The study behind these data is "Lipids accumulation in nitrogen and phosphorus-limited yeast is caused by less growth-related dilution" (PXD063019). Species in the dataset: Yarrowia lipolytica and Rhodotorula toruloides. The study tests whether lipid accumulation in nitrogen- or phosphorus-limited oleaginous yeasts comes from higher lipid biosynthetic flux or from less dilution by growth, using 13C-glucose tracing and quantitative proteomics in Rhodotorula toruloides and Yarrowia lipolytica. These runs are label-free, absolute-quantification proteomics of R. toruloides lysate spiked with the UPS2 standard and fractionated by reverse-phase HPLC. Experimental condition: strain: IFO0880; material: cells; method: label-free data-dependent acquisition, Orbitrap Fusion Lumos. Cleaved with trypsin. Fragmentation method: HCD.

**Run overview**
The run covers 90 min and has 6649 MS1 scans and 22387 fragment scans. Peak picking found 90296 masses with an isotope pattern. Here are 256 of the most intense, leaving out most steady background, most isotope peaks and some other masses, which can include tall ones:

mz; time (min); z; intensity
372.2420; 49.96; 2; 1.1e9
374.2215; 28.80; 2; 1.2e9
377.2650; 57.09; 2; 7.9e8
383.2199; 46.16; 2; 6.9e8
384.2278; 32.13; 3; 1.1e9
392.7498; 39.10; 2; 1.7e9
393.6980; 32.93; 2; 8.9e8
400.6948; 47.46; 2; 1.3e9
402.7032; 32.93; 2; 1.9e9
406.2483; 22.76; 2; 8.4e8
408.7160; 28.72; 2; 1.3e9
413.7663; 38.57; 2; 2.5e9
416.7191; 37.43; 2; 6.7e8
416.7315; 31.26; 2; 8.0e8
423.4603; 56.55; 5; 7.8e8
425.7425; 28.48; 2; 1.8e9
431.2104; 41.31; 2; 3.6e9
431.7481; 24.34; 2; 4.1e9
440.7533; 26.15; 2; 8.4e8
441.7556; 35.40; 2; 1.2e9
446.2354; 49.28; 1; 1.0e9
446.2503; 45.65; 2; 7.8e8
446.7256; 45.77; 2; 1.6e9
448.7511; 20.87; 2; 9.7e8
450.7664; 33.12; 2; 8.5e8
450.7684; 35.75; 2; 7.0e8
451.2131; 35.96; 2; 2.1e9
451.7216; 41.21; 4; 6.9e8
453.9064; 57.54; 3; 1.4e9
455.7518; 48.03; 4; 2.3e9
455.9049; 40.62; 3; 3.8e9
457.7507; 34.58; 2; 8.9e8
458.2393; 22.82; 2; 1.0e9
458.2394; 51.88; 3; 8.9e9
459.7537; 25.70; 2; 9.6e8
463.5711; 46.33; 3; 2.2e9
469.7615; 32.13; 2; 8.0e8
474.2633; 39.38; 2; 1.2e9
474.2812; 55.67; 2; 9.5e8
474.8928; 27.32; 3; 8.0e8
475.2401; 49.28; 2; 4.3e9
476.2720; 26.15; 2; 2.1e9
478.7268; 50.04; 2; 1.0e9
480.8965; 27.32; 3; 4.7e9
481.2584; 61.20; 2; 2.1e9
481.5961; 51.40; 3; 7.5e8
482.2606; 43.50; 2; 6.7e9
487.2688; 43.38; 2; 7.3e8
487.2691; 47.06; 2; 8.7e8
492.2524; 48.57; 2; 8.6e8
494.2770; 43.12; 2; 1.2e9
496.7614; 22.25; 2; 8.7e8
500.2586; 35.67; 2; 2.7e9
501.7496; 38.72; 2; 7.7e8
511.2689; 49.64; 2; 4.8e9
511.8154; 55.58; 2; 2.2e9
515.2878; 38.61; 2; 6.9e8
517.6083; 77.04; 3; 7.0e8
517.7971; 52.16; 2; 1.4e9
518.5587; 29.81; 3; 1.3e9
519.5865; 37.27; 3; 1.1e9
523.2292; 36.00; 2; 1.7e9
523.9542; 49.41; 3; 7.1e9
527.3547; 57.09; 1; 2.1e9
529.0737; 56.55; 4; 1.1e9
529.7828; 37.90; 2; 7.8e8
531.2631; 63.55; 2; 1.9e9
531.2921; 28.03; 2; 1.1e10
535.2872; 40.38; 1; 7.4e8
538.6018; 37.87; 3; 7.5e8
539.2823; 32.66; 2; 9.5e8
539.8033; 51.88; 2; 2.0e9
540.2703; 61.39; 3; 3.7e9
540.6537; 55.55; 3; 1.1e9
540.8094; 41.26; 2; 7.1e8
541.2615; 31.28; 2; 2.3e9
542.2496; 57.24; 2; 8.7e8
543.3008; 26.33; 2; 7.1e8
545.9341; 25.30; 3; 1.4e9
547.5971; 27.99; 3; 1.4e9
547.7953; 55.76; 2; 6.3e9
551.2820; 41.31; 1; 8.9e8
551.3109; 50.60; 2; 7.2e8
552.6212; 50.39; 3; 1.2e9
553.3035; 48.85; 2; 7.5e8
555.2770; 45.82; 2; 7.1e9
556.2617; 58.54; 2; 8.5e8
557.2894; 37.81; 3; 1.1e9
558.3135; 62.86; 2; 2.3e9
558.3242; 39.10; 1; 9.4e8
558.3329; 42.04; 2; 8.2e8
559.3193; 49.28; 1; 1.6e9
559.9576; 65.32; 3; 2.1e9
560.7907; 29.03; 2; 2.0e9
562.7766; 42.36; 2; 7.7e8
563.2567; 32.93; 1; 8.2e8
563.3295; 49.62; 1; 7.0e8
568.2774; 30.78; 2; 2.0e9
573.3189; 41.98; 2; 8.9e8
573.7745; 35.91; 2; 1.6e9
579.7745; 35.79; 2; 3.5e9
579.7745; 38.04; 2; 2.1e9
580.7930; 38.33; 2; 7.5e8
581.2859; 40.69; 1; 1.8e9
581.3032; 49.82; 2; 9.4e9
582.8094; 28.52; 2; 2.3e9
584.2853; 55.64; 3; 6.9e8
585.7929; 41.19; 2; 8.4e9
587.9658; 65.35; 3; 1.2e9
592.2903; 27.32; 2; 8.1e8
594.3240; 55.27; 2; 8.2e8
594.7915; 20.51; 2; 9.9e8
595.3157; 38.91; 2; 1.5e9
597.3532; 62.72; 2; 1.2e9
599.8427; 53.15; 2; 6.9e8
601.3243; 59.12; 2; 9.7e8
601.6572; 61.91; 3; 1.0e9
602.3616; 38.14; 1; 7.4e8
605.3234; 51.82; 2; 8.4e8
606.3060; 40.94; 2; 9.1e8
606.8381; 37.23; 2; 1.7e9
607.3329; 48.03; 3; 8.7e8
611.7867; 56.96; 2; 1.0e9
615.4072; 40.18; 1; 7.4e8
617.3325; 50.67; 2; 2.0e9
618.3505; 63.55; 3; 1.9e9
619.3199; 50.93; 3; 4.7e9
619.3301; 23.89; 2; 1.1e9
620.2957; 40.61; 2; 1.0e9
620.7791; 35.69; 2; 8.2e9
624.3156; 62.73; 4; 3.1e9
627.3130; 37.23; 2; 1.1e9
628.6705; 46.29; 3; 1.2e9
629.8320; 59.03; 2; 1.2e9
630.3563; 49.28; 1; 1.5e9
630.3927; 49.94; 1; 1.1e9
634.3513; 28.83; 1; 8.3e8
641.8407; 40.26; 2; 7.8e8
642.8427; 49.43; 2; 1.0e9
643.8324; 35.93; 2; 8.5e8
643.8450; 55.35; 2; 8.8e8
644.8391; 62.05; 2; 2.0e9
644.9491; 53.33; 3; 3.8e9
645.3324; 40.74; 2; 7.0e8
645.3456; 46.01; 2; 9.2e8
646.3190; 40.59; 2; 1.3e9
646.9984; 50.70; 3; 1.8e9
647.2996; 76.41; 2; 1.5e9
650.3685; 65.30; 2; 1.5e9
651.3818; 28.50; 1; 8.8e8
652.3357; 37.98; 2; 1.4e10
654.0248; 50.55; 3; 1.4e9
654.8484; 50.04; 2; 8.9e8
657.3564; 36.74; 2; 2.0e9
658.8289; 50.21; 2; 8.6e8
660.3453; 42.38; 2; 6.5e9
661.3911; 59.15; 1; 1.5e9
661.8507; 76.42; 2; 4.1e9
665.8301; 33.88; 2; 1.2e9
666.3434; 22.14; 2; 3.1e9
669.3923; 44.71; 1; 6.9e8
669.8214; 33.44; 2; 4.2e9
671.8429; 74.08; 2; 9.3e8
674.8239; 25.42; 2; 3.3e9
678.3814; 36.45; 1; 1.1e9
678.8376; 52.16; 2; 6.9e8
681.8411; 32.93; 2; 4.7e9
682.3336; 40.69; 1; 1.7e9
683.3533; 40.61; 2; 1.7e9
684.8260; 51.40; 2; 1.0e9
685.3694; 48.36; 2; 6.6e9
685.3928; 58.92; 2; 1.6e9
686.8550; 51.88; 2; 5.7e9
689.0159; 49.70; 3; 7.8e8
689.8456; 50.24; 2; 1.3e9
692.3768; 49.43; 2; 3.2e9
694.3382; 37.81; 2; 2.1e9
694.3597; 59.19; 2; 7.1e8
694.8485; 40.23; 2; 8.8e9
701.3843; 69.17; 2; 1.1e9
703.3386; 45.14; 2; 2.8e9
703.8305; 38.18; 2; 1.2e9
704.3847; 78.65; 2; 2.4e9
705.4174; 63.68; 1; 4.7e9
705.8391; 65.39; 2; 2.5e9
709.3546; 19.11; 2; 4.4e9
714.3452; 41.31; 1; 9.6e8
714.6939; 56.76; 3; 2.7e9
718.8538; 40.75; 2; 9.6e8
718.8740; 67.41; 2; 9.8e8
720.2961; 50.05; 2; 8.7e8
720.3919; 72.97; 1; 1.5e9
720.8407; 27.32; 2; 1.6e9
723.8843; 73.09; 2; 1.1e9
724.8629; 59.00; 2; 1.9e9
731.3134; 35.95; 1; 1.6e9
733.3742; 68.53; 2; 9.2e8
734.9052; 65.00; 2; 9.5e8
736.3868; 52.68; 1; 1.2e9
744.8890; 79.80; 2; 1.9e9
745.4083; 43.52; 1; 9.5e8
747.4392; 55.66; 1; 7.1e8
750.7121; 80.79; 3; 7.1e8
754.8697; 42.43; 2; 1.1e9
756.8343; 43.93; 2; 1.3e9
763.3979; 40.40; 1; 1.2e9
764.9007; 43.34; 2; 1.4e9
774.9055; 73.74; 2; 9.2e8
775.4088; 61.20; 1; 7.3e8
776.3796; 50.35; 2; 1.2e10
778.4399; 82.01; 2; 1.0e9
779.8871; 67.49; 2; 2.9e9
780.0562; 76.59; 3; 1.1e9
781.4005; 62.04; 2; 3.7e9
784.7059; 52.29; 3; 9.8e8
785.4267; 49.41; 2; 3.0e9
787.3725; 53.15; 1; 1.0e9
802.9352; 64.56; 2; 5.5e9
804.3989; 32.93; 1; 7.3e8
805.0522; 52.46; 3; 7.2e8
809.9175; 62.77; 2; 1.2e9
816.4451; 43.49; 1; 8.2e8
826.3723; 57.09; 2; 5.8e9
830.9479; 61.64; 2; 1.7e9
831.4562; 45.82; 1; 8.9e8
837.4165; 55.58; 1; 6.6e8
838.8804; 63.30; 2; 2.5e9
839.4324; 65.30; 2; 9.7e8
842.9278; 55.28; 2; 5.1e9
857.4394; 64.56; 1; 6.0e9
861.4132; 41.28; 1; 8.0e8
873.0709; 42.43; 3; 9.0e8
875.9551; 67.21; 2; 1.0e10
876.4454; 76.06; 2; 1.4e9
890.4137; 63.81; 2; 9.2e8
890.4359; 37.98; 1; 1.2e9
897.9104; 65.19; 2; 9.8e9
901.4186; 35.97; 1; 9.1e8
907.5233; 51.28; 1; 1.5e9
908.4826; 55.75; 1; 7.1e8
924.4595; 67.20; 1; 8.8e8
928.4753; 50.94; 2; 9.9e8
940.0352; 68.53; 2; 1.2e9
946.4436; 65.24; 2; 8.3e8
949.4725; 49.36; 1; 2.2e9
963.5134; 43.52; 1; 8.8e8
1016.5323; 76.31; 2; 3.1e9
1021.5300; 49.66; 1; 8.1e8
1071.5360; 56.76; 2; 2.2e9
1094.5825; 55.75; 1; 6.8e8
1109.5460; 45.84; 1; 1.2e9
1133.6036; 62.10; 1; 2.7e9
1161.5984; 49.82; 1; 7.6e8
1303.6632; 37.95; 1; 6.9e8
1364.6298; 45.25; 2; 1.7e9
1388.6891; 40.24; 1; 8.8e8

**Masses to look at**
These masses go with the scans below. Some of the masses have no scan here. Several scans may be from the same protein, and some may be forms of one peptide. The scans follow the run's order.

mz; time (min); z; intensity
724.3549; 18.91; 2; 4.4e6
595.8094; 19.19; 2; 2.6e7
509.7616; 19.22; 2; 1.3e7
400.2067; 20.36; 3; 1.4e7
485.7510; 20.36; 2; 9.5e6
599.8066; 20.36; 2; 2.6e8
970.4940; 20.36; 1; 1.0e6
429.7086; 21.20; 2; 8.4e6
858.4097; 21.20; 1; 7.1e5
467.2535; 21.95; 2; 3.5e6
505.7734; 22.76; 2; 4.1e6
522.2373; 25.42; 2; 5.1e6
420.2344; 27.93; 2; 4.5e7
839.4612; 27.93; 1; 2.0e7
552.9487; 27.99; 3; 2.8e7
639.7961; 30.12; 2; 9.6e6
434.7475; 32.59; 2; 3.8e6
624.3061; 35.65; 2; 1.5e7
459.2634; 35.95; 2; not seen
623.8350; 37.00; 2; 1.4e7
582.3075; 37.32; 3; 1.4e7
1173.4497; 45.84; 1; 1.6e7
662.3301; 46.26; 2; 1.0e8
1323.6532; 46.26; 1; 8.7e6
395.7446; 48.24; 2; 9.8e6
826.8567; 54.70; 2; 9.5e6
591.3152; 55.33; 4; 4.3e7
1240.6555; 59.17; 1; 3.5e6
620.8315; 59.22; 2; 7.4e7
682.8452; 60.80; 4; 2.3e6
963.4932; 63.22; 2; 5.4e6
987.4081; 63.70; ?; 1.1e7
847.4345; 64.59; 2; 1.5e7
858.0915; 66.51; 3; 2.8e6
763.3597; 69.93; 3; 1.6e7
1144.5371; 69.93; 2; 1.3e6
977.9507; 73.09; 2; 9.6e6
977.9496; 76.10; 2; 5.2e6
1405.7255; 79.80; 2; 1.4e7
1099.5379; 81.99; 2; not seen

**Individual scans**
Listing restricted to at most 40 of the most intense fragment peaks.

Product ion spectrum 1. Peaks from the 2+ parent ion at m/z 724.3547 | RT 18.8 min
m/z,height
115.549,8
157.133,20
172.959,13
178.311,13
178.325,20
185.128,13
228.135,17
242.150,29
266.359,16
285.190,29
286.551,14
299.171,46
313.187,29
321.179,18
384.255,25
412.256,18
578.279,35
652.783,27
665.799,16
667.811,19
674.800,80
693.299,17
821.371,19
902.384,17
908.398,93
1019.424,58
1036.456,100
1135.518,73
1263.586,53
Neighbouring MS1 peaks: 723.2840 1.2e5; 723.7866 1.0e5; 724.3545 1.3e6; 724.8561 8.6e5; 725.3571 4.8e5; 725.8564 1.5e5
Putative peptide: IAGAVQSQDAGESSK, 99%
From: U4/U6 snRNA-associated-splicing factor PRP24 (AAT19DRAFT_11173, A0A2S9ZXG1)
Explained peaks:
a2 157.133
b2 185.128
internal-VQ 228.135
b3 242.150
a4 285.190
internal-AVQ 299.171
b4 313.187
y3 321.179
b5 412.256
y6 578.279
y14++ 667.811
y7 693.299
y8 821.371
y9 908.398
y10-NH3 1019.424
y10 1036.456
y11 1135.518
y13 1263.586

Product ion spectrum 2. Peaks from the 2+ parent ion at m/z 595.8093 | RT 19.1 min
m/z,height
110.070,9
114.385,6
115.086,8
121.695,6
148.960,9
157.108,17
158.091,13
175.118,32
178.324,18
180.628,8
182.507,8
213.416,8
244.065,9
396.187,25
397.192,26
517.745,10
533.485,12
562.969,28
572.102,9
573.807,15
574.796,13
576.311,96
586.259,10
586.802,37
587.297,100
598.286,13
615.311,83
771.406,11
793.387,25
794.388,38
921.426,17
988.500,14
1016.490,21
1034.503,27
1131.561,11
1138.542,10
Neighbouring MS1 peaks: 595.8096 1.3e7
Putative peptide: RLTEDVGSSAR, 95%
From: RHTO0S05e00122g1_1 (RHTO0S_05e00122g, A0A061AXW1)
Explained peaks:
y1-H2O 157.108
y1-NH3 158.091
y1 175.118
y6 576.311
parent-H2O++ 586.802
parent-NH3++ 587.297
b5-NH3 598.286
b5 615.311
b7 771.406
y9 921.426
a10 988.500
b10 1016.490
y10 1034.503

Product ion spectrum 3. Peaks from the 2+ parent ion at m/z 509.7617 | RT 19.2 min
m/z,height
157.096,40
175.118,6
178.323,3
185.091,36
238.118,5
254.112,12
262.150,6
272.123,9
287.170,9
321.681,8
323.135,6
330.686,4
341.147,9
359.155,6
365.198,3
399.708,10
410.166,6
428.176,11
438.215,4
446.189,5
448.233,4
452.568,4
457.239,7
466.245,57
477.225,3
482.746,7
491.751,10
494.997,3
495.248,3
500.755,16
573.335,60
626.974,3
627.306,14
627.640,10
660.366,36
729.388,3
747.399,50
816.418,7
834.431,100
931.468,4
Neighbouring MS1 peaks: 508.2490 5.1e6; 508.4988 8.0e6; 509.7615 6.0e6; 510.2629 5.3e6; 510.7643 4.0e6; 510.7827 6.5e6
Putative peptide: SPSSSPTISR, 99%
From: BY PROTMAP: gi|647395809|emb|CDR37525.1| RHTO0S02e15984g1_1 [Rhodosporidium toruloides] (FGENESH: predicted gene_5.3, A0A0K3CDD7)
Explained peaks:
a2 157.096
y1 175.118
b2 185.091
b3-H2O 254.112
y2 262.150
b3 272.123
y5++ 287.170
y6-H2O++ 321.681
y6++ 330.686
b4-H2O 341.147
b4 359.155
y7-H2O++ 365.198
b5-H2O 428.176
b5 446.189
y9-H2O++ 457.239
y9++ 466.245
parent-H2O++ 500.755
y5 573.335
y6 660.366
y7-H2O 729.388
y7 747.399
y8-H2O 816.418
y8 834.431

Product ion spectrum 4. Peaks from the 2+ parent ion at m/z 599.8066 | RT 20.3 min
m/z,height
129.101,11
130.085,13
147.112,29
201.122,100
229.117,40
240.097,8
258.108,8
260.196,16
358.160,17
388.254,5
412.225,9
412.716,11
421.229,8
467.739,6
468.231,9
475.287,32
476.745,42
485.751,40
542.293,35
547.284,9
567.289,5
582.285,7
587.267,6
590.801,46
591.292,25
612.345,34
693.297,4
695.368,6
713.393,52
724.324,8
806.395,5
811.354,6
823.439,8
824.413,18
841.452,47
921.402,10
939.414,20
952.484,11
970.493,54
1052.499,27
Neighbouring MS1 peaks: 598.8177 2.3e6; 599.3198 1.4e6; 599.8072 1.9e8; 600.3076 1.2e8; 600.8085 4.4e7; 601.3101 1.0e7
Putative peptide: DLEQTHSQIK, 99%
From: RHTO0S24e01178g1_1 (RHTO0S_24e01178g, A0A061BML1)
Explained peaks:
y1-H2O 129.101
y1-NH3 130.085
y1 147.112
a2 201.122
b2 229.117
internal-EQ-H2O 240.097
internal-EQ 258.108
y2 260.196
b3 358.160
y3 388.254
y7-H2O++ 412.225
y7-NH3++ 412.716
y7++ 421.229
y4 475.287
y8-H2O++ 476.745
y8++ 485.751
y9++ 542.293
b5 587.267
parent-H2O++ 590.801
parent-NH3++ 591.292
y5 612.345
y6 713.393
b6 724.324
b7 811.354
y7-H2O 823.439
y7 841.452
b8-H2O 921.402
b8 939.414
y8-H2O 952.484
y8 970.493
b9 1052.499

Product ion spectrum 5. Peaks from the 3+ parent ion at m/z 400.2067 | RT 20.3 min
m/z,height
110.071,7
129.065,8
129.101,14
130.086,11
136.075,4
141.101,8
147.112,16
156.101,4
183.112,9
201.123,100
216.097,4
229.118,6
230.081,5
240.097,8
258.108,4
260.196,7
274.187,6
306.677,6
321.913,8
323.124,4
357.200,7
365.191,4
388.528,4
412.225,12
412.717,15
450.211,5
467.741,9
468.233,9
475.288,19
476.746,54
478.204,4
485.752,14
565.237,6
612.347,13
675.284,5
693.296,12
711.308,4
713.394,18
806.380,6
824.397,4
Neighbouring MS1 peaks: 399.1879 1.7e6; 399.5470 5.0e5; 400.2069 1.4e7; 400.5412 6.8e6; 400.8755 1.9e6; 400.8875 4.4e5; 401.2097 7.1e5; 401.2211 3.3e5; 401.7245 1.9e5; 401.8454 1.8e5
Same neutral mass as scan 4, in a different charge state and at about the same time. The peaks in common include scan 4's b2, y1, y2, y4, y5, y6 and y8++.
Putative peptide: DLEQTHSQIK, 99%
From: RHTO0S24e01178g1_1 (RHTO0S_24e01178g, A0A061BML1)
Explained peaks:
H immonium 110.071
y1-H2O 129.101
y1-NH3 130.086
y1 147.112
a2 201.123
internal-SQ 216.097
b2 229.118
internal-EQ-H2O 240.097
internal-EQ 258.108
y2 260.196
y5++ 306.677
y6++ 357.200
y7-H2O++ 412.225
y7-NH3++ 412.717
y4 475.288
y8-H2O++ 476.746
y8++ 485.752
y5 612.347
y6 713.394

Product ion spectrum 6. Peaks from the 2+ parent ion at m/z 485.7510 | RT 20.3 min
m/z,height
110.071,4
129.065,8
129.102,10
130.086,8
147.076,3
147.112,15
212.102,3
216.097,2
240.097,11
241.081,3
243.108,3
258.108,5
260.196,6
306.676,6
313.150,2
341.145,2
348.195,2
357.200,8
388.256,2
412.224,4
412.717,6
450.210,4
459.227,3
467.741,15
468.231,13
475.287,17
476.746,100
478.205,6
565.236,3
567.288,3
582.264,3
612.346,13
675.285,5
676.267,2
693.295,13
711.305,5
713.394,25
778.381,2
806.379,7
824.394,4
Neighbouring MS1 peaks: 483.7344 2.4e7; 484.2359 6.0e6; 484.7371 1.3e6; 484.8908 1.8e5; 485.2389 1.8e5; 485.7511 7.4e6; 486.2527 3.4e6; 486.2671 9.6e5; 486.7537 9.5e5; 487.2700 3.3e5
Against scan 5, this peptide measures about 228.11 Da lighter. The two peak together, so the shorter may have broken off the longer in the ion source. The peaks in common include scan 5's y1, y2, y4, y5, y5++, y6 and y6++.
Putative peptide: EQTHSQIK, 99%
From: RHTO0S24e01178g1_1 (RHTO0S_24e01178g, A0A061BML1)
Explained peaks:
H immonium 110.071
y1-H2O 129.102
y1-NH3 130.086
y1 147.112
internal-SQ 216.097
b2-H2O 240.097
b2-NH3 241.081
b2 258.108
y2 260.196
y5++ 306.676
b3-H2O 341.145
y6-H2O++ 348.195
y6++ 357.200
y3 388.256
y7-H2O++ 412.224
y7-NH3++ 412.717
y4 475.287
parent-H2O++ 476.746
b4-H2O 478.205
b5-H2O 565.236
y5 612.346
b6-H2O 693.295
b6 711.305
y6 713.394
b7-H2O 806.379
b7 824.394

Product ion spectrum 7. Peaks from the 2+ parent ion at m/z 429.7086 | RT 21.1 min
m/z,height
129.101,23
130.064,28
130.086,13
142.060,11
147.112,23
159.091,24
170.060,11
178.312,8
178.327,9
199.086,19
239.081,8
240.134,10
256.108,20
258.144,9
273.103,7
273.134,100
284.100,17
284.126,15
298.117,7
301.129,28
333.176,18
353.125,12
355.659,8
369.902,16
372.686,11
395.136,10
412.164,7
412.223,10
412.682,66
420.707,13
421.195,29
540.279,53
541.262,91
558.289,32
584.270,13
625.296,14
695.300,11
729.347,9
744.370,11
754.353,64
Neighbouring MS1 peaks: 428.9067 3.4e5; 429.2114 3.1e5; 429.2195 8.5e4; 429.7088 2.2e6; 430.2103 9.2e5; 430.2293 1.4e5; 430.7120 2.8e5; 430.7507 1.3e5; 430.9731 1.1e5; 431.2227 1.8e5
Putative peptide: NWQPGEK, 95%
From: AMMECR1 domain containing protein (Rt10032_c09g3828, A0A511KHF8)
Explained peaks:
y1-H2O 129.101
y1-NH3 130.086
y1 147.112
W immonium 159.091
y2-H2O 258.144
a2 273.134
b2-NH3 284.100
internal-PGE 284.126
b2 301.129
y3 333.176
y6++ 372.686
b3-NH3 412.164
y4-H2O 412.223
parent-H2O++ 420.707
parent-NH3++ 421.195
y5-H2O 540.279
y5-NH3 541.262
y5 558.289
y6 744.370

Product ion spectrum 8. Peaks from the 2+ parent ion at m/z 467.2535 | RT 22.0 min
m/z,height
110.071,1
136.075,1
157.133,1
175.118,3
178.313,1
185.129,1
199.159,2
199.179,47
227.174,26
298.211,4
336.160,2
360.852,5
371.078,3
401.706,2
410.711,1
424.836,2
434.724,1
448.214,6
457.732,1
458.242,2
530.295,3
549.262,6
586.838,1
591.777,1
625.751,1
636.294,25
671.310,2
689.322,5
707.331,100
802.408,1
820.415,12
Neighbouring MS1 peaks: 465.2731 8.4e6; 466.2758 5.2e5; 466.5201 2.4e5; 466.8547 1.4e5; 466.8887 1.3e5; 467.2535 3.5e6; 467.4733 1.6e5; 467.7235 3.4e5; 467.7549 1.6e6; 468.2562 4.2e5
Putative peptide: LLASTGSER, 99%
From: BY PROTMAP: gi|647395809|emb|CDR37525.1| RHTO0S02e15984g1_1 [Rhodosporidium toruloides] (FGENESH: predicted gene_5.3, A0A0K3CDD7)
Explained peaks:
internal-LA-CO 157.133
y1 175.118
internal-LA 185.129
a2 199.179
b2 227.174
b3 298.211
y8-H2O++ 401.706
y8++ 410.711
y4 448.214
parent-H2O++ 458.242
y5 549.262
y6 636.294
y7-H2O 689.322
y7 707.331
y8-H2O 802.408
y8 820.415

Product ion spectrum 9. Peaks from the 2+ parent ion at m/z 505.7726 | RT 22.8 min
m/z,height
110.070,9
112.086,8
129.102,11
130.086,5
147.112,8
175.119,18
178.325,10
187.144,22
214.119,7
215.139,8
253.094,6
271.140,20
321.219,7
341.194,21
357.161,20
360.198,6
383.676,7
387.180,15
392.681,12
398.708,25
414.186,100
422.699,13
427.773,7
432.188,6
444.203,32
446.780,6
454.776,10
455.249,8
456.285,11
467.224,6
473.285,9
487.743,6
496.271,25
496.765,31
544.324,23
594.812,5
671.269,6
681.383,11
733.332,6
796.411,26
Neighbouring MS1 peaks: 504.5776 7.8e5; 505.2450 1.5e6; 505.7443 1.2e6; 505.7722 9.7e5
Putative peptide: TLDHALQGR, 99%
From: RHTO0S02e00628g1_1 (RHTO0S_02e00628g, A0A061AFL4)
Explained peaks:
H immonium 110.070
R-NH3 immonium 112.086
y1 175.119
a2 187.144
b2 215.139
y6++ 341.194
y3 360.198
y7++ 398.708
y8++ 455.249
b4 467.224
y4 473.285
parent-H2O++ 496.765
y5 544.324
y6 681.383
y7 796.411

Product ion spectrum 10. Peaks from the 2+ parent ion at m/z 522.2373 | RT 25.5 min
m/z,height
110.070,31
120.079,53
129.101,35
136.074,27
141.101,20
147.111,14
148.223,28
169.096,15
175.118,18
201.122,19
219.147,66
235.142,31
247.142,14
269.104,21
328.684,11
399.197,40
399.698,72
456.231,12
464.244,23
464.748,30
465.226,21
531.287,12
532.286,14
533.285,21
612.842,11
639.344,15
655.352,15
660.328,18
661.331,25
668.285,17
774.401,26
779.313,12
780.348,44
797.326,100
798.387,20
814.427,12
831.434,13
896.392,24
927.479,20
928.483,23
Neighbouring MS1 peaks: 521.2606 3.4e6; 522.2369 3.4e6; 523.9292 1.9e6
Putative peptide: FVENDYEK, 80% / another sequence or form, 20%
From: RHTO0S02e00628g1_1 (RHTO0S_02e00628g, A0A061AFL4), if the peptide is right
Explained peaks:
F immonium 120.079
y1-H2O 129.101
Y immonium 136.074
y1 147.111
a2 219.147
b2 247.142
y5 668.285
y6-H2O 779.313
y6 797.326
y7 896.392

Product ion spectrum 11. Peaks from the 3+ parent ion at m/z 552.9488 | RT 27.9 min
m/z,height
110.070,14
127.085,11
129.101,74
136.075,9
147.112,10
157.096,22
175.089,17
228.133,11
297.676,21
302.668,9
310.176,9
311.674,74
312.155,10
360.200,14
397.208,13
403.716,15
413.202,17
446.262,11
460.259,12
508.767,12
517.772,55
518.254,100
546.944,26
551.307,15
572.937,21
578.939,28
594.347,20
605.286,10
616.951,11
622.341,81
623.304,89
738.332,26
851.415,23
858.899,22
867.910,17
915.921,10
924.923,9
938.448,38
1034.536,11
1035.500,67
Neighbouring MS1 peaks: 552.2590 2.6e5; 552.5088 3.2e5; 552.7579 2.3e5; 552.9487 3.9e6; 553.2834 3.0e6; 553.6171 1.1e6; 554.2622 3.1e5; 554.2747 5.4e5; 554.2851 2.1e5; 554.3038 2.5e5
Putative peptide: RKHEAPSLDPESYK, 99%
From: RHTO0S02e00628g1_1 (RHTO0S_02e00628g, A0A061AFL4)
Explained peaks:
H immonium 110.070
y1-H2O 129.101
Y immonium 136.075
y1 147.112
b5-H2O++ 302.668
y2 310.176
b5++ 311.674
y5++ 312.155
b6++ 360.200
y3 397.208
b7++ 403.716
internal-PSLD 413.202
b8++ 460.259
b9-H2O++ 508.767
b9++ 517.772
y9++ 518.254
parent-H2O+++ 546.944
b4 551.307
a5 594.347
y5-H2O 605.286
b5 622.341
y5 623.304
y6 738.332
y7 851.415
y8 938.448
b9 1034.536
y9 1035.500

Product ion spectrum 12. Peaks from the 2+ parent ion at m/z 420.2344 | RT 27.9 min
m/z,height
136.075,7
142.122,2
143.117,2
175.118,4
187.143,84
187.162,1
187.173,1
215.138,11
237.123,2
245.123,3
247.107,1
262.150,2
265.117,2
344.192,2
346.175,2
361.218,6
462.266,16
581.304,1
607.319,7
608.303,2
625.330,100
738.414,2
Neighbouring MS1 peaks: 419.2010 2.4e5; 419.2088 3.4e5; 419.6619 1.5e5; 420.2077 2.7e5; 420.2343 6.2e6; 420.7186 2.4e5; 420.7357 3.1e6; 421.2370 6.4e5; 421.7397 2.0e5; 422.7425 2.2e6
Putative peptide: TIYTVSR, 99%
From: Putative WD repeat protein (FGENESH: predicted gene_16.119, A0A0K3CRA4)
Explained peaks:
Y immonium 136.075
y1 175.118
a2 187.143
b2 215.138
internal-YT-CO 237.123
y2-NH3 245.123
internal-YT-H2O 247.107
y2 262.150
internal-YT 265.117
y3-NH3 344.192
y3 361.218
y4 462.266
y5-H2O 607.319
y5-NH3 608.303
y5 625.330
y6 738.414

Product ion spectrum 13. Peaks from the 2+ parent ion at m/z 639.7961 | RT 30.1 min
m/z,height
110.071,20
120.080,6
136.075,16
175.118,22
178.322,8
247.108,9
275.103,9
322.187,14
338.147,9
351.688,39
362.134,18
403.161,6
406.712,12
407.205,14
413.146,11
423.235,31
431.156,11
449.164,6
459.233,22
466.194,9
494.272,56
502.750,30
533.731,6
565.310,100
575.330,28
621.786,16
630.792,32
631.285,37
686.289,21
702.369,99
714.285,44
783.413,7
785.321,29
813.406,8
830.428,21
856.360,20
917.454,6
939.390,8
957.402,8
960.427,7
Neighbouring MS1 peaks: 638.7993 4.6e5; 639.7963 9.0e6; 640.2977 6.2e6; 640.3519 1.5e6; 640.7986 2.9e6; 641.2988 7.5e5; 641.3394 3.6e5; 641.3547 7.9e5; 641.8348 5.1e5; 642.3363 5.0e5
Putative peptide: [Gln->pyro-Glu]-QYSSQHAATFR, 99%
From: Putative WD repeat protein (FGENESH: predicted gene_16.119, A0A0K3CRA4)
Explained peaks:
H immonium 110.071
F immonium 120.080
Y immonium 136.075
y1 175.118
a2 247.108
b2 275.103
y2 322.187
y6++ 351.688
b3 362.134
y7-H2O++ 406.712
y7-NH3++ 407.205
y3 423.235
b4-H2O 431.156
b4 449.164
y8++ 459.233
internal-YSSQ 466.194
y4 494.272
y9++ 502.750
y5 565.310
parent-H2O++ 630.792
parent-NH3++ 631.285
a6 686.289
y6 702.369
b6 714.285
b7 785.321
y7-NH3 813.406
y7 830.428
b8 856.360
y8 917.454
b9-H2O 939.390
b9 957.402

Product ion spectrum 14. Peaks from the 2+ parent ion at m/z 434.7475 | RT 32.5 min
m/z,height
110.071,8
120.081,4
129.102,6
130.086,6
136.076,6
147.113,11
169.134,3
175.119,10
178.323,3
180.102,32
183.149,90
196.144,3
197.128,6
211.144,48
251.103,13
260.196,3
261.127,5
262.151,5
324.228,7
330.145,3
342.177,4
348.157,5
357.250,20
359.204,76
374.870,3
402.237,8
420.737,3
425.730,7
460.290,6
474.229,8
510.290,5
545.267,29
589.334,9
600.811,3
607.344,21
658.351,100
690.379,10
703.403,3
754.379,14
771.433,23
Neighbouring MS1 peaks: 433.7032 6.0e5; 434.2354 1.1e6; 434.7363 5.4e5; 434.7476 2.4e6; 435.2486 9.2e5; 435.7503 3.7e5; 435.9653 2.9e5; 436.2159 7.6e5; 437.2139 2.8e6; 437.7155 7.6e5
Putative peptide: PIIADPSR, 99%
From: a variant or close relative of AMMECR1 domain containing protein (Rt10032_c09g3828, A0A511KHF8)
Explained peaks:
y1 175.119
a2 183.149
b2 211.144
y2 262.151
b3 324.228
y3-NH3 342.177
y3 359.204
y4 474.229
b5 510.290
y5 545.267
b6-H2O 589.334
b6 607.344
y6 658.351
y7 771.433

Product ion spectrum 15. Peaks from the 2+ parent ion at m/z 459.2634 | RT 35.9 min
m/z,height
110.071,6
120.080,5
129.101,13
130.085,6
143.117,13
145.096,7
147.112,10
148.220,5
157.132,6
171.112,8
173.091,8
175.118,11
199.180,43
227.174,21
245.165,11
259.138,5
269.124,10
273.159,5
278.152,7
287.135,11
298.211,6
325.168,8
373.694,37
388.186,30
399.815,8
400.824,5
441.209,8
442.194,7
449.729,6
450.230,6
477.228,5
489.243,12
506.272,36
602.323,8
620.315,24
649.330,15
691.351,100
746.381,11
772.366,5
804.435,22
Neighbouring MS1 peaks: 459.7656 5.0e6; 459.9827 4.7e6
Putative peptide: ILANPYAR, 99%
From: Proteophosphoglycan ppg4 (FGENESH: predicted gene_3.658, A0A0K3CGR1)
Explained peaks:
y1 175.118
a2 199.180
b2 227.174
b3 298.211
y4-NH3 489.243
y4 506.272
y5 620.315
y6 691.351
y7 804.435

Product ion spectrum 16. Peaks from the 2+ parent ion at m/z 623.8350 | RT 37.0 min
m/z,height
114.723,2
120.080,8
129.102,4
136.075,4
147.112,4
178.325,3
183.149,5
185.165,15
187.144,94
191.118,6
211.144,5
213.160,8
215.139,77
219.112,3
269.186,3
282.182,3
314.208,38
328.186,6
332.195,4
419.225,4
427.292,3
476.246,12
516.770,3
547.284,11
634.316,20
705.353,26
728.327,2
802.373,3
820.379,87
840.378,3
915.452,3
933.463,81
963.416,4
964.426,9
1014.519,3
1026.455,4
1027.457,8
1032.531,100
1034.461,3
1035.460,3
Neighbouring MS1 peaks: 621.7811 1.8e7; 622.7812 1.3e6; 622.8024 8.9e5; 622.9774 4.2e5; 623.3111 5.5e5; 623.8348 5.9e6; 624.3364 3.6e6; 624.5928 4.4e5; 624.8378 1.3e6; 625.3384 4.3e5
Putative peptide: TIVIDASAGSGQK, 99%
From: RHTO0S06e09164g1_1 (RHTO0S_06e09164g, A0A061B337)
Explained peaks:
y1-H2O 129.102
y1 147.112
internal-IV-CO 185.165
a2 187.144
internal-IV 213.160
b2 215.139
b3 314.208
internal-VID 328.186
y3 332.195
y4 419.225
b4 427.292
y5 476.246
y11++ 516.770
y6 547.284
y7 634.316
y8 705.353
y9-H2O 802.373
y9 820.379
y10-H2O 915.452
y10 933.463
y11-H2O 1014.519
y11 1032.531

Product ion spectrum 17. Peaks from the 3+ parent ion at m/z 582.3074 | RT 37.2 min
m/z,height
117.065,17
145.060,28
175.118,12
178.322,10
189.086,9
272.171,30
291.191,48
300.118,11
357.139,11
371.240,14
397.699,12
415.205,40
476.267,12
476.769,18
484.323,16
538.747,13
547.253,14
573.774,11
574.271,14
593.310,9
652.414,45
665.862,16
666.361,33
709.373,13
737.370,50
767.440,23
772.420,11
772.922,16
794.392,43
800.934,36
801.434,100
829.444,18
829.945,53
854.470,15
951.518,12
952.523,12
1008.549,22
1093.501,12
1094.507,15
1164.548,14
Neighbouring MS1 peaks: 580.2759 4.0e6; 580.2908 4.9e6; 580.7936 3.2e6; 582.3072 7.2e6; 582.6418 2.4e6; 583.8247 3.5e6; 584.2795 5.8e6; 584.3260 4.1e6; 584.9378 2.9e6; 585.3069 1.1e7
Putative peptide: SGGGRPPQGPSDAPLVPR, 99%
From: U4/U6 snRNA-associated-splicing factor PRP24 (AAT19DRAFT_11173, A0A2S9ZXG1)
Explained peaks:
a2 117.065
b2 145.060
y1 175.118
y2 272.171
y5++ 291.191
internal-PSD 300.118
internal-GPSD 357.139
y3 371.240
b9++ 397.699
b5 415.205
y9++ 476.267
y4 484.323
b12-NH3++ 538.747
b12++ 547.253
b13-H2O++ 573.774
b13-H2O++ M+1 574.271
y6 652.414
y13++ 665.862
a8 709.373
b8 737.370
y7 767.440
y15++ 772.420
y15++ M+1 772.922
b9 794.392
y16++ 800.934
y17++ 829.444
y8 854.470
y9 951.518
y9 M+1 952.523
y10 1008.549
b12 1093.501
b12 M+1 1094.507
b13 1164.548

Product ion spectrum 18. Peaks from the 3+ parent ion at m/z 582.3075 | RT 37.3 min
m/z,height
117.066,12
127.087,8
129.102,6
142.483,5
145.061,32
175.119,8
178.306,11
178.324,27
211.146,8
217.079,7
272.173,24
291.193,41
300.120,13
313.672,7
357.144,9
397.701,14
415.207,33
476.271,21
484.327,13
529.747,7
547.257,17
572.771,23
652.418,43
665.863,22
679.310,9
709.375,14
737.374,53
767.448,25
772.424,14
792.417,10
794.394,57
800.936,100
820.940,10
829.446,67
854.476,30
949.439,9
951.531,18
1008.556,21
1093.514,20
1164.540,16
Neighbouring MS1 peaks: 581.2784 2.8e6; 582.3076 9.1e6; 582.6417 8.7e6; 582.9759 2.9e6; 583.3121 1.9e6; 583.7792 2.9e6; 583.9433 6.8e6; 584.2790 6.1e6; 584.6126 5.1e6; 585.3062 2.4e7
Same precursor as scan 17 and at about the same time. The peaks in common include that scan's y8, y9, y9++, y10, y13++, y15++, y16++ and y17++.
Putative peptide: SGGGRPPQGPSDAPLVPR, 99%
From: U4/U6 snRNA-associated-splicing factor PRP24 (AAT19DRAFT_11173, A0A2S9ZXG1)
Explained peaks:
a2 117.066
b2 145.061
y1 175.119
internal-PL 211.146
y2 272.173
y5++ 291.193
internal-PSD 300.120
internal-GPSD 357.144
b9++ 397.701
b5 415.207
y9++ 476.271
y4 484.327
b12++ 547.257
y6 652.418
y13++ 665.863
a8 709.375
b8 737.374
y7 767.448
y15++ 772.424
y16-NH3++ 792.417
b9 794.394
y16++ 800.936
y17-NH3++ 820.940
y17++ 829.446
y8 854.476
y9 951.531
y10 1008.556
b12 1093.514
b13 1164.540

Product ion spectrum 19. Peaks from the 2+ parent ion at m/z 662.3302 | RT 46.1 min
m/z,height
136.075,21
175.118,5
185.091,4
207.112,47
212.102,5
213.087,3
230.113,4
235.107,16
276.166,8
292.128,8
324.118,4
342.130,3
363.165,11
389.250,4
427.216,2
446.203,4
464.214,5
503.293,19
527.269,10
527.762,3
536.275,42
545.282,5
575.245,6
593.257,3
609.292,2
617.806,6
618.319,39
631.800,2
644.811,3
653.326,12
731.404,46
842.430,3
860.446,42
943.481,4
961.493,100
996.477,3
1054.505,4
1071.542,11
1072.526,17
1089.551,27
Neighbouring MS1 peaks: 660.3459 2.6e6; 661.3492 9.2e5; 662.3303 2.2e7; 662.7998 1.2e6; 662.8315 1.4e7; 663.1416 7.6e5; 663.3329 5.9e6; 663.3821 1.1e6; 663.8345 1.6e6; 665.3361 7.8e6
Putative peptide: AYQTEIDNLTR, 99%
From: Protein CASP (FGENESH: predicted gene_3.369, A0A0K3CBP1)
Explained peaks:
Y immonium 136.075
y1 175.118
a2 207.112
internal-QT-H2O 212.102
internal-QT 230.113
b2 235.107
y2 276.166
internal-YQ 292.128
b3 363.165
y3 389.250
b4-H2O 446.203
b4 464.214
y4 503.293
y9-H2O++ 536.275
y9++ 545.282
b5-H2O 575.245
b5 593.257
y10-H2O++ 617.806
y5 618.319
parent-H2O++ 653.326
y6 731.404
y7-H2O 842.430
y7 860.446
y8-H2O 943.481
y8 961.493
y9-H2O 1071.542
y9-NH3 1072.526
y9 1089.551

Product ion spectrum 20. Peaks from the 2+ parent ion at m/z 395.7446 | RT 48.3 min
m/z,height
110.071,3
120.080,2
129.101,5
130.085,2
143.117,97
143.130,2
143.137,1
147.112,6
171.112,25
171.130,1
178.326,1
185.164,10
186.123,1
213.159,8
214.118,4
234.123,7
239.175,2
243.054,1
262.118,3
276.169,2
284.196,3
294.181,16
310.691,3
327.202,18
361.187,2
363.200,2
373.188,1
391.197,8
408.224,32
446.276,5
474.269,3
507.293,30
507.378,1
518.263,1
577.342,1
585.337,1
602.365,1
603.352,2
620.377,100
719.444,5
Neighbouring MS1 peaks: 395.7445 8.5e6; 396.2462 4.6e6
Putative peptide: AVLVNFK, 99%
From: Putative WD repeat protein (FGENESH: predicted gene_16.119, A0A0K3CRA4)
Explained peaks:
F immonium 120.080
y1-H2O 129.101
y1-NH3 130.085
a2 143.117
y1 147.112
b2 171.112
internal-VL-CO 185.164
internal-VN-CO 186.123
internal-VL 213.159
internal-VN 214.118
internal-NF-CO 234.123
internal-NF 262.118
y2-H2O 276.169
b3 284.196
y2 294.181
y5++ 310.691
internal-LVN 327.202
internal-VNF 361.187
y3-NH3 391.197
y3 408.224
internal-LVNF 474.269
y4 507.293
y5-NH3 603.352
y5 620.377
y6 719.444

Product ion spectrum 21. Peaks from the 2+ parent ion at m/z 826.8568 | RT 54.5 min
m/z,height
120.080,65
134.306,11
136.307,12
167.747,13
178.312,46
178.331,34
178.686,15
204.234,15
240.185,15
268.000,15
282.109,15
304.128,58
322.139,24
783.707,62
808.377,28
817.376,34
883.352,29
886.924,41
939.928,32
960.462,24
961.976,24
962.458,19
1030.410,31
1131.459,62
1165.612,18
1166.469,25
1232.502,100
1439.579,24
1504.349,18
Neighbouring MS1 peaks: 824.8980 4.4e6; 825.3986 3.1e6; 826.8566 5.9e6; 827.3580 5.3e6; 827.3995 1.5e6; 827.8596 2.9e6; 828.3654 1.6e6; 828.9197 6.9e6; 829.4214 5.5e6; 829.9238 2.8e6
Putative peptide: SSFVTTFDNDNYDK, 90%
From: U4/U6 snRNA-associated-splicing factor PRP24 (AAT19DRAFT_11173, A0A2S9ZXG1)
Explained peaks:
F immonium 120.080
b3-H2O 304.128
b3 322.139
y7 883.352
y8 1030.410
y9 1131.459
y10 1232.502

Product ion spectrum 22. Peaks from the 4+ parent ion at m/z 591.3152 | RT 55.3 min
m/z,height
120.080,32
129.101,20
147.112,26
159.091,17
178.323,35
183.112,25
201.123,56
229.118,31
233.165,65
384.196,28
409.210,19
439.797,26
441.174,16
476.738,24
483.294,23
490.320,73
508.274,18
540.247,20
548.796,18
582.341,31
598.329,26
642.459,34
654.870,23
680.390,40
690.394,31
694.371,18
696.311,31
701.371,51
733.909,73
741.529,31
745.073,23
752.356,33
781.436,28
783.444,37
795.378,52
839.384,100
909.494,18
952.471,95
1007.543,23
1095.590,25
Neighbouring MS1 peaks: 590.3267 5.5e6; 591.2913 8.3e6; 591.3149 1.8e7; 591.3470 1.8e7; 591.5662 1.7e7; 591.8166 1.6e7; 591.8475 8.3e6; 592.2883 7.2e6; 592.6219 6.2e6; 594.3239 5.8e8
Putative peptide: FIAVTHGSQVQVWQTPSHLAR, 90%
From: Putative WD repeat protein (FGENESH: predicted gene_16.119, A0A0K3CRA4)
Explained peaks:
F immonium 120.080
W immonium 159.091
a2 233.165
y6 680.390
y19+++ 701.371
y7 781.436
y8 909.494
Looks chimeric with: SDTHVVLLGLK [z=2] - y1 147.112, b4 441.174, b5 540.247, y6 642.459, y7 741.529

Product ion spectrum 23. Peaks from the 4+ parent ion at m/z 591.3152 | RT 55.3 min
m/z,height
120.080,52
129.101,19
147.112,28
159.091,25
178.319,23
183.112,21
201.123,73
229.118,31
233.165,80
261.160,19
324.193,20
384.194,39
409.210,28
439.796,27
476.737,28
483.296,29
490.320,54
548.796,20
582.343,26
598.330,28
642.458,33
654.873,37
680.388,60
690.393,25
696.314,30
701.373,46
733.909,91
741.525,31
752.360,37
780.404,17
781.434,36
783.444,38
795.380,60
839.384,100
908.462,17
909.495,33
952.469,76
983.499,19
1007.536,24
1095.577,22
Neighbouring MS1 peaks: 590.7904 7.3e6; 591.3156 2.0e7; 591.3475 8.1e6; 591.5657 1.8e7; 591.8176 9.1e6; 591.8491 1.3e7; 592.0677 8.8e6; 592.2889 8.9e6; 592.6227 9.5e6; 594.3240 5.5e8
The same precursor as scan 22 and at about the same time. The peaks in common include that scan's y6, y7, y8 and y19+++.
Putative peptide: FIAVTHGSQVQVWQTPSHLAR, 90%
From: Putative WD repeat protein (FGENESH: predicted gene_16.119, A0A0K3CRA4)
Explained peaks:
F immonium 120.080
W immonium 159.091
a2 233.165
b2 261.160
y6 680.388
y19+++ 701.373
y7 781.434
y8 909.495
y9 1095.577
Looks chimeric with: GATGHSQGVVSALVIAHEYPPAAK [z=4] - y1 147.112, y5 483.296, b8 696.314, b9 795.380, y9 983.499

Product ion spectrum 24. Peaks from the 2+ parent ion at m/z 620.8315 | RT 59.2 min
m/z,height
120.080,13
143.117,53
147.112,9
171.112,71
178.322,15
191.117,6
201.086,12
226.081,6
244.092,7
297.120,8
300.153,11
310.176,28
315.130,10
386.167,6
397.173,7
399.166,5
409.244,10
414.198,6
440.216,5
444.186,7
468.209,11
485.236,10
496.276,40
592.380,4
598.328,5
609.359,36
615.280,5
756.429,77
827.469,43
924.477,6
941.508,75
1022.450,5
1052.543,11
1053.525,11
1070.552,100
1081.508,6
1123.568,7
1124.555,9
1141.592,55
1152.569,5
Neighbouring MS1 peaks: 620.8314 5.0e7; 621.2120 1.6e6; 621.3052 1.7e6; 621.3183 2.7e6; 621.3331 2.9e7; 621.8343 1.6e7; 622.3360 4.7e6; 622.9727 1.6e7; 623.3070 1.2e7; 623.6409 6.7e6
Putative peptide: VAENAFLSVYK, 99%
From: Protein CASP (FGENESH: predicted gene_3.369, A0A0K3CBP1)
Explained peaks:
F immonium 120.080
a2 143.117
y1 147.112
b2 171.112
internal-AE 201.086
internal-EN-H2O 226.081
internal-EN 244.092
internal-AEN-H2O 297.120
b3 300.153
y2 310.176
internal-AEN 315.130
internal-AENA 386.167
b4-NH3 397.173
y3 409.244
b4 414.198
b5-NH3 468.209
b5 485.236
y4 496.276
y5 609.359
b6-NH3 615.280
y6 756.429
y7 827.469
y8-NH3 924.477
y8 941.508
y9-H2O 1052.543
y9-NH3 1053.525
y9 1070.552
y10-H2O 1123.568
y10-NH3 1124.555
y10 1141.592

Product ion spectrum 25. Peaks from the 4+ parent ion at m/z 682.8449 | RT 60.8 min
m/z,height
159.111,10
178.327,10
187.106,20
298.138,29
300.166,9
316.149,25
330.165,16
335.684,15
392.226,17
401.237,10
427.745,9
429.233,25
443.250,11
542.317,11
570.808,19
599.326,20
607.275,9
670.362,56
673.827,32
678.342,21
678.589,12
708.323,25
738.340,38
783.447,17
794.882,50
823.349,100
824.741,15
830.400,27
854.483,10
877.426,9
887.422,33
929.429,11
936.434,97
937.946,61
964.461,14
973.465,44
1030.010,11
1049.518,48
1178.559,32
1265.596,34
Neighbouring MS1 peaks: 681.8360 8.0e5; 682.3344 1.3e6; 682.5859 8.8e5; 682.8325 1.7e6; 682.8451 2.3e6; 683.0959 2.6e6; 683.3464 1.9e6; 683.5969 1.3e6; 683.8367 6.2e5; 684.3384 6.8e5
Putative peptide: RAAASAAALATNALEEEGDSAAADGLRR, 90%
From: FGENESH: predicted gene_14.58 protein (FGENESH: predicted gene_14.58, A0A0K3CPM1)
Explained peaks:
b7++ 300.166
b8++ 335.684
b9++ 392.226
b10++ 427.745
b13++ 570.808
b7 599.326
b8 670.362
parent-H2O++++ 678.342
parent-NH3++++ 678.589
y14++ 738.340
b9 783.447
y15++ 794.882
y16++ 830.400
b10 854.483
y17++ 887.422
y18-NH3++ 929.429
y18++ 937.946
y19-H2O++ 964.461
y19++ 973.465
y20++ 1030.010
Looks chimeric with: VSELLDTMDDVK [z=2] - b2 187.106, b3 316.149, b4 429.233, b5 542.317, y5 607.275, y6 708.323, y7 823.349, y8 936.434, y9 1049.518, y10 1178.559, y11 1265.596

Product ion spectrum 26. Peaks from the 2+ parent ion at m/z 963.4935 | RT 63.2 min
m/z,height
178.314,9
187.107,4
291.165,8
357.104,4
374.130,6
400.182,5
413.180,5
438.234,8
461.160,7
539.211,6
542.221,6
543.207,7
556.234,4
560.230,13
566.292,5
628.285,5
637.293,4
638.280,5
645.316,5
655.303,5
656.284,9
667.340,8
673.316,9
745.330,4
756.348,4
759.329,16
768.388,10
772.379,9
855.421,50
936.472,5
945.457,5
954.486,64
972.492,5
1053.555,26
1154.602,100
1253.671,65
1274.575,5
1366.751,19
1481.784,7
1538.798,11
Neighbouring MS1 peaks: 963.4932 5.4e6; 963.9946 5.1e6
Putative peptide: VSSNGDIVTVVSTTQFSGK, 99%
From: 60S ribosomal protein L22 (B0I71DRAFT_133889, A0A1D8NKW8, Yarrowia lipolytica)
Explained peaks:
b2 187.107
y3 291.165
internal-SNGD 374.130
internal-NGDI 400.182
y4 438.234
b6-H2O 542.221
b6-NH3 543.207
b6 560.230
y5 566.292
a7 645.316
b7-H2O 655.303
b7-NH3 656.284
y6 667.340
b7 673.316
y7 768.388
b8 772.379
y8 855.421
y9-H2O 936.472
y9 954.486
b10 972.492
y10 1053.555
y11 1154.602
y12 1253.671
y13 1366.751
y14 1481.784
y15 1538.798

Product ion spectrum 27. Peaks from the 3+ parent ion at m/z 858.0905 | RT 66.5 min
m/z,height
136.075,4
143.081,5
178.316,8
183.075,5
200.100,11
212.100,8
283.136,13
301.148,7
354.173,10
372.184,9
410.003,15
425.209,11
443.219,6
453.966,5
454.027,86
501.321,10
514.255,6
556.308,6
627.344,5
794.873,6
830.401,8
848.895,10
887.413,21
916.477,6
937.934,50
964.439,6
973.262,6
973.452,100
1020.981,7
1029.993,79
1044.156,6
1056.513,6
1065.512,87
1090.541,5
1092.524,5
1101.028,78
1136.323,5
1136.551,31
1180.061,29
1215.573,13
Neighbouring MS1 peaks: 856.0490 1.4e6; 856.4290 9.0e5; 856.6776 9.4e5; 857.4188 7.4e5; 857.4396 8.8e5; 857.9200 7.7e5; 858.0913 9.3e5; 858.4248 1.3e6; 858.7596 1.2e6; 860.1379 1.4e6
Compared with scan 25, this peptide measures about 156.10 Da lighter. Recurring here: scan 25's y15++, y16++, y17++, y18++, y19++ and y20++. Moved by the same mass: scan 25's b7 to 443.219 (b6 here), b8 to 514.255 (b7 here), b9 to 627.344 (b8 here).
Putative peptide: AAASAAALATNALEEEGDSAAADGLRR, 90%
From: FGENESH: predicted gene_14.58 protein (FGENESH: predicted gene_14.58, A0A0K3CPM1)
Explained peaks:
b2 143.081
b4-H2O 283.136
b4 301.148
b5-H2O 354.173
b5 372.184
b6-H2O 425.209
b6 443.219
y4 501.321
b7 514.255
b8 627.344
y15++ 794.873
y16++ 830.401
y17++ 887.413
y9 916.477
y18++ 937.934
y19-H2O++ 964.439
y19++ 973.452
y20-H2O++ 1020.981
y20++ 1029.993
y21-H2O++ 1056.513
y21++ 1065.512
y22-NH3++ 1092.524
y22++ 1101.028
y23++ 1136.551
y24++ 1180.061
y25++ 1215.573

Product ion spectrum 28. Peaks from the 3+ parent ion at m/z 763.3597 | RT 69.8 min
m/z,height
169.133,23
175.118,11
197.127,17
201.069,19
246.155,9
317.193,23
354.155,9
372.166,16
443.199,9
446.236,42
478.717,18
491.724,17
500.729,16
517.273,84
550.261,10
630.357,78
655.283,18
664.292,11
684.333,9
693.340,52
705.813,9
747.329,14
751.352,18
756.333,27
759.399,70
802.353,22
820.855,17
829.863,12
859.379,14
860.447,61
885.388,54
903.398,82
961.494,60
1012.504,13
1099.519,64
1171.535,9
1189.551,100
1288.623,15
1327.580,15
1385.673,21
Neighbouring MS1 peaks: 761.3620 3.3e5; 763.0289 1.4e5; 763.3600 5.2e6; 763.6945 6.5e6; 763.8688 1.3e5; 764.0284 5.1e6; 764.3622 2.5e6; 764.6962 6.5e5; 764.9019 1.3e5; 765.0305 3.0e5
Putative peptide: FSHPADFTPVC[Nethylmaleimide]TTELAEAAR, 99%
From: AMMECR1 domain containing protein (Rt10032_c09g3828, A0A511KHF8)
Explained peaks:
internal-PV-CO 169.133
y1 175.118
internal-PV 197.127
y2 246.155
y3 317.193
b3-H2O 354.155
b3 372.166
b8-H2O++ 443.199
y4 446.236
b9-H2O++ 491.724
b9++ 500.729
y5 517.273
b10++ 550.261
y6 630.357
b6 655.283
b11++ 664.292
y12-H2O++ 684.333
y12++ 693.340
b12-H2O++ 705.813
b13-H2O++ 756.333
y7 759.399
b7 802.353
b14-H2O++ 820.855
b14++ 829.863
y8 860.447
b8-H2O 885.388
b8 903.398
y9 961.494
b10 1099.519
y10-H2O 1171.535
y10 1189.551
y11 1288.623
b11 1327.580
y12 1385.673

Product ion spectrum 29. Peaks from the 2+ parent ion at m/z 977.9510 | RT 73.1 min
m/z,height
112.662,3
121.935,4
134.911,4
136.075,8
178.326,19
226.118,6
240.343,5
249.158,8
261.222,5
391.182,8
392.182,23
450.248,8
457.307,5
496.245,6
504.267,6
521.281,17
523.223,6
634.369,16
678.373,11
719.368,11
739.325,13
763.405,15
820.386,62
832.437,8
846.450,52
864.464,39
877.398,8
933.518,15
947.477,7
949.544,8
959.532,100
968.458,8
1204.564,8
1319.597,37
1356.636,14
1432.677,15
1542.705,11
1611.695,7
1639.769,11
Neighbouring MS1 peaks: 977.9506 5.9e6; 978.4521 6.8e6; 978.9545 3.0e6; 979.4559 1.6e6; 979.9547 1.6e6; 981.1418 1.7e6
Putative peptide: LYDMLDEQDLTNLDEK, 99%
From: AMMECR1 domain containing protein (Rt10032_c09g3828, A0A511KHF8)
Explained peaks:
Y immonium 136.075
a2 249.158
y3 391.182
b3 392.182
y4 504.267
b4 523.223
y6 719.368
y7 832.437
y8 947.477
y10 1204.564
y11 1319.597
y12 1432.677

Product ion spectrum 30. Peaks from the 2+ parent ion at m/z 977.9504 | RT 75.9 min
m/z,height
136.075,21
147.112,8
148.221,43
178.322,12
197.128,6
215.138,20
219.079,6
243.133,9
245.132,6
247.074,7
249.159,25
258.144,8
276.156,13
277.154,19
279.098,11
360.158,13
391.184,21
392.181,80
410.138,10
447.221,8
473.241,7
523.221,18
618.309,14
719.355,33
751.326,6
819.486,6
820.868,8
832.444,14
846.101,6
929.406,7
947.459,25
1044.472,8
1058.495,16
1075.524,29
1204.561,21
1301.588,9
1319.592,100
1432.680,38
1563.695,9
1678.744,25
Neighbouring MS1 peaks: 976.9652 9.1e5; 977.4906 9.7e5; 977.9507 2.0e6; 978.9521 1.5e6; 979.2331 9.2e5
Same precursor as scan 29, but 3 min later. The peaks in common include scan 29's b4, y3, y6, y7, y8, y10, y11 and y12.
Putative peptide: LYDMLDEQDLTNLDEK, 99%
From: AMMECR1 domain containing protein (Rt10032_c09g3828, A0A511KHF8)
Explained peaks:
Y immonium 136.075
y1 147.112
internal-LT-H2O 197.128
internal-LT 215.138
internal-DM-CO 219.079
internal-ML 245.132
internal-DM 247.074
a2 249.159
y2-H2O 258.144
y2 276.156
b2 277.154
internal-YD 279.098
internal-DML 360.158
y3 391.184
b3 392.181
internal-YDM 410.138
b4 523.221
y5 618.309
y6 719.355
b6 751.326
y7 832.444
y8 947.459
y9-NH3 1058.495
y9 1075.524
y10 1204.561
y11-H2O 1301.588
y11 1319.592
y12 1432.680
y14 1678.744

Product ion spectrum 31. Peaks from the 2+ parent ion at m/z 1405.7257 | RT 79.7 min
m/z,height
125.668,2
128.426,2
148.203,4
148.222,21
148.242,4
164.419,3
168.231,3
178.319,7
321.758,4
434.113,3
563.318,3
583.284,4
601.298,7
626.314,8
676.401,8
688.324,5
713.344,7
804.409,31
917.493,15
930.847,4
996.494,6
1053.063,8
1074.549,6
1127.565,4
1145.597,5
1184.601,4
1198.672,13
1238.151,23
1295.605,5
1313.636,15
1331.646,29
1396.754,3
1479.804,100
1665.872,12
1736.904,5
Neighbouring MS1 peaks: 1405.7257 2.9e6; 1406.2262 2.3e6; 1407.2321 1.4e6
Putative peptide: SFTPSVSPSALAGEPPSPAILPTEATTGK, 90%
From: RHTO0S05e00122g1_1 (RHTO0S_05e00122g, A0A061AXW1)
Explained peaks:
internal-PPSPAI 563.318
b6-H2O 601.298
b7-H2O 688.324
y8 804.409
y9 917.493
y22++ 1053.063
b11 1074.549
b12-H2O 1127.565
b13-H2O 1184.601
y12 1198.672
y26++ 1238.151
b14-H2O 1313.636
b14 1331.646
y15 1479.804
y17 1665.872
y18 1736.904

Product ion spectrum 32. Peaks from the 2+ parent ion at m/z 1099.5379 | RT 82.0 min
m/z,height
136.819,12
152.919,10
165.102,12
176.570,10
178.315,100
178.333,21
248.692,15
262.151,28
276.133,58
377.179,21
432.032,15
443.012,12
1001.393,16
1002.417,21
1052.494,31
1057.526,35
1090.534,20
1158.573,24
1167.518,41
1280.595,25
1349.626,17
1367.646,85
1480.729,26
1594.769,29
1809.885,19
Putative peptide: FQISQNLSLDGTQEFLDSR, 99%
From: Putative WD repeat protein (FGENESH: predicted gene_16.119, A0A0K3CRA4)
Explained peaks:
y2 262.151
b2 276.133
y3 377.179
y9 1052.494
parent-H2O++ 1090.534
y10 1167.518
y11 1280.595
y12-H2O 1349.626
y12 1367.646
y13 1480.729
y14 1594.769
y16 1809.885

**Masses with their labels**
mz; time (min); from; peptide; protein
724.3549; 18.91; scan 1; IAGAVQSQDAGESSK; U4/U6 snRNA-associated-splicing factor PRP24 (A0A2S9ZXG1)
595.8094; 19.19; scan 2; RLTEDVGSSAR; RHTO0S05e00122g1_1 (A0A061AXW1)
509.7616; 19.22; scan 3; SPSSSPTISR; BY PROTMAP: gi|647395809|emb|CDR37525.1| RHTO0S02e15984g1_1 [Rhodosporidium toruloides] (A0A0K3CDD7)
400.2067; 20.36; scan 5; DLEQTHSQIK; RHTO0S24e01178g1_1 (A0A061BML1)
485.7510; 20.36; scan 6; EQTHSQIK; RHTO0S24e01178g1_1 (A0A061BML1)
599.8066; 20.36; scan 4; DLEQTHSQIK; RHTO0S24e01178g1_1 (A0A061BML1)
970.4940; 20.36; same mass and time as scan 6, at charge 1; EQTHSQIK; RHTO0S24e01178g1_1 (A0A061BML1)
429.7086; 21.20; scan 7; NWQPGEK; AMMECR1 domain containing protein (A0A511KHF8)
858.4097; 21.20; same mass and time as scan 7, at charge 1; NWQPGEK; AMMECR1 domain containing protein (A0A511KHF8)
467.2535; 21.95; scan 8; LLASTGSER; BY PROTMAP: gi|647395809|emb|CDR37525.1| RHTO0S02e15984g1_1 [Rhodosporidium toruloides] (A0A0K3CDD7)
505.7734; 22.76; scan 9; TLDHALQGR; RHTO0S02e00628g1_1 (A0A061AFL4)
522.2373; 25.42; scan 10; FVENDYEK (uncertain); RHTO0S02e00628g1_1 (A0A061AFL4), if the peptide is right
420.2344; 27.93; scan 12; TIYTVSR; Putative WD repeat protein (A0A0K3CRA4)
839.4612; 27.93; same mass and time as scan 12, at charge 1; TIYTVSR; Putative WD repeat protein (A0A0K3CRA4)
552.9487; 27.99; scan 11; RKHEAPSLDPESYK; RHTO0S02e00628g1_1 (A0A061AFL4)
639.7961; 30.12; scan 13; [Gln->pyro-Glu]-QYSSQHAATFR; Putative WD repeat protein (A0A0K3CRA4)
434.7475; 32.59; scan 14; PIIADPSR; a variant or close relative of AMMECR1 domain containing protein (A0A511KHF8)
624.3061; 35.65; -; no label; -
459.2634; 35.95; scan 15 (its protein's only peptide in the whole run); ILANPYAR; Proteophosphoglycan ppg4 (A0A0K3CGR1) (rests on one peptide)
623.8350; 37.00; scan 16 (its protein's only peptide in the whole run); TIVIDASAGSGQK; RHTO0S06e09164g1_1 (A0A061B337) (rests on one peptide)
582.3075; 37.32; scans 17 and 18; SGGGRPPQGPSDAPLVPR; U4/U6 snRNA-associated-splicing factor PRP24 (A0A2S9ZXG1)
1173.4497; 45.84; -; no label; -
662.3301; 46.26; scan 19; AYQTEIDNLTR; Protein CASP (A0A0K3CBP1)
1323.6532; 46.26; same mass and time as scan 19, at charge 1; AYQTEIDNLTR; Protein CASP (A0A0K3CBP1)
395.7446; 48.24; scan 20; AVLVNFK; Putative WD repeat protein (A0A0K3CRA4)
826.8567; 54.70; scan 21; SSFVTTFDNDNYDK; U4/U6 snRNA-associated-splicing factor PRP24 (A0A2S9ZXG1)
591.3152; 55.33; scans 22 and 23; FIAVTHGSQVQVWQTPSHLAR; Putative WD repeat protein (A0A0K3CRA4)
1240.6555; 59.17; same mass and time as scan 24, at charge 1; VAENAFLSVYK; Protein CASP (A0A0K3CBP1)
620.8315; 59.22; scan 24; VAENAFLSVYK; Protein CASP (A0A0K3CBP1)
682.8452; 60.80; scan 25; RAAASAAALATNALEEEGDSAAADGLRR; FGENESH: predicted gene_14.58 protein (A0A0K3CPM1)
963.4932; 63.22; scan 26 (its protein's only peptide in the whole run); VSSNGDIVTVVSTTQFSGK; 60S ribosomal protein L22 (A0A1D8NKW8) (rests on one peptide)
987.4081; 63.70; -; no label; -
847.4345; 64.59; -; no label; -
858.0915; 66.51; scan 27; AAASAAALATNALEEEGDSAAADGLRR; FGENESH: predicted gene_14.58 protein (A0A0K3CPM1)
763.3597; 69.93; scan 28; FSHPADFTPVC[Nethylmaleimide]TTELAEAAR; AMMECR1 domain containing protein (A0A511KHF8)
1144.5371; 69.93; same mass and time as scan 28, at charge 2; FSHPADFTPVC[Nethylmaleimide]TTELAEAAR; AMMECR1 domain containing protein (A0A511KHF8)
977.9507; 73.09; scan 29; LYDMLDEQDLTNLDEK; AMMECR1 domain containing protein (A0A511KHF8)
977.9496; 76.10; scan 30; LYDMLDEQDLTNLDEK; AMMECR1 domain containing protein (A0A511KHF8)
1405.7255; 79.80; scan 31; SFTPSVSPSALAGEPPSPAILPTEATTGK; RHTO0S05e00122g1_1 (A0A061AXW1)
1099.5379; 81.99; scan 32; FQISQNLSLDGTQEFLDSR; Putative WD repeat protein (A0A0K3CRA4)

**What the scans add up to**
- Scans 1, 17, 18 and 21: 3 peptides of U4/U6 snRNA-associated-splicing factor PRP24 (AAT19DRAFT_11173, A0A2S9ZXG1). These scans cover residues 230-243, 575-589 and 959-976 of its 1049 residues.
- Scans 2 and 31: 2 peptides of RHTO0S05e00122g1_1 (RHTO0S_05e00122g, A0A061AXW1). These scans cover residues 85-113 and 124-134 of its 479 residues.
- Scans 3 and 8: 2 peptides of BY PROTMAP: gi|647395809|emb|CDR37525.1| RHTO0S02e15984g1_1 [Rhodosporidium toruloides] (FGENESH: predicted gene_5.3, A0A0K3CDD7). These scans cover residues 683-691 and 760-769 of its 1122 residues.
- Scans 4, 5 and 6: 2 peptides of RHTO0S24e01178g1_1 (RHTO0S_24e01178g, A0A061BML1). These scans cover residues 348-357 of its 385 residues.
- Scans 7, 14, 28, 29 and 30: 4 peptides of AMMECR1 domain containing protein (Rt10032_c09g3828, A0A511KHF8) or of its close relatives.
- Scans 9 and 11: 2 peptides of RHTO0S02e00628g1_1 (RHTO0S_02e00628g, A0A061AFL4). These scans cover residues 21-34 and 448-456 of its 660 residues. Scan 10 may belong here too.
- Scans 12, 13, 20, 22, 23 and 32: 5 peptides of Putative WD repeat protein (FGENESH: predicted gene_16.119, A0A0K3CRA4). These scans cover residues 94-100, 125-145, 218-224, 639-657 and 836-846 of its 907 residues.
- Scans 19 and 24: 2 peptides of Protein CASP (FGENESH: predicted gene_3.369, A0A0K3CBP1). These scans cover residues 75-85 and 89-99 of its 684 residues.
- Scans 25 and 27: 2 peptides of FGENESH: predicted gene_14.58 protein (FGENESH: predicted gene_14.58, A0A0K3CPM1). These scans cover residues 114-141 of its 344 residues.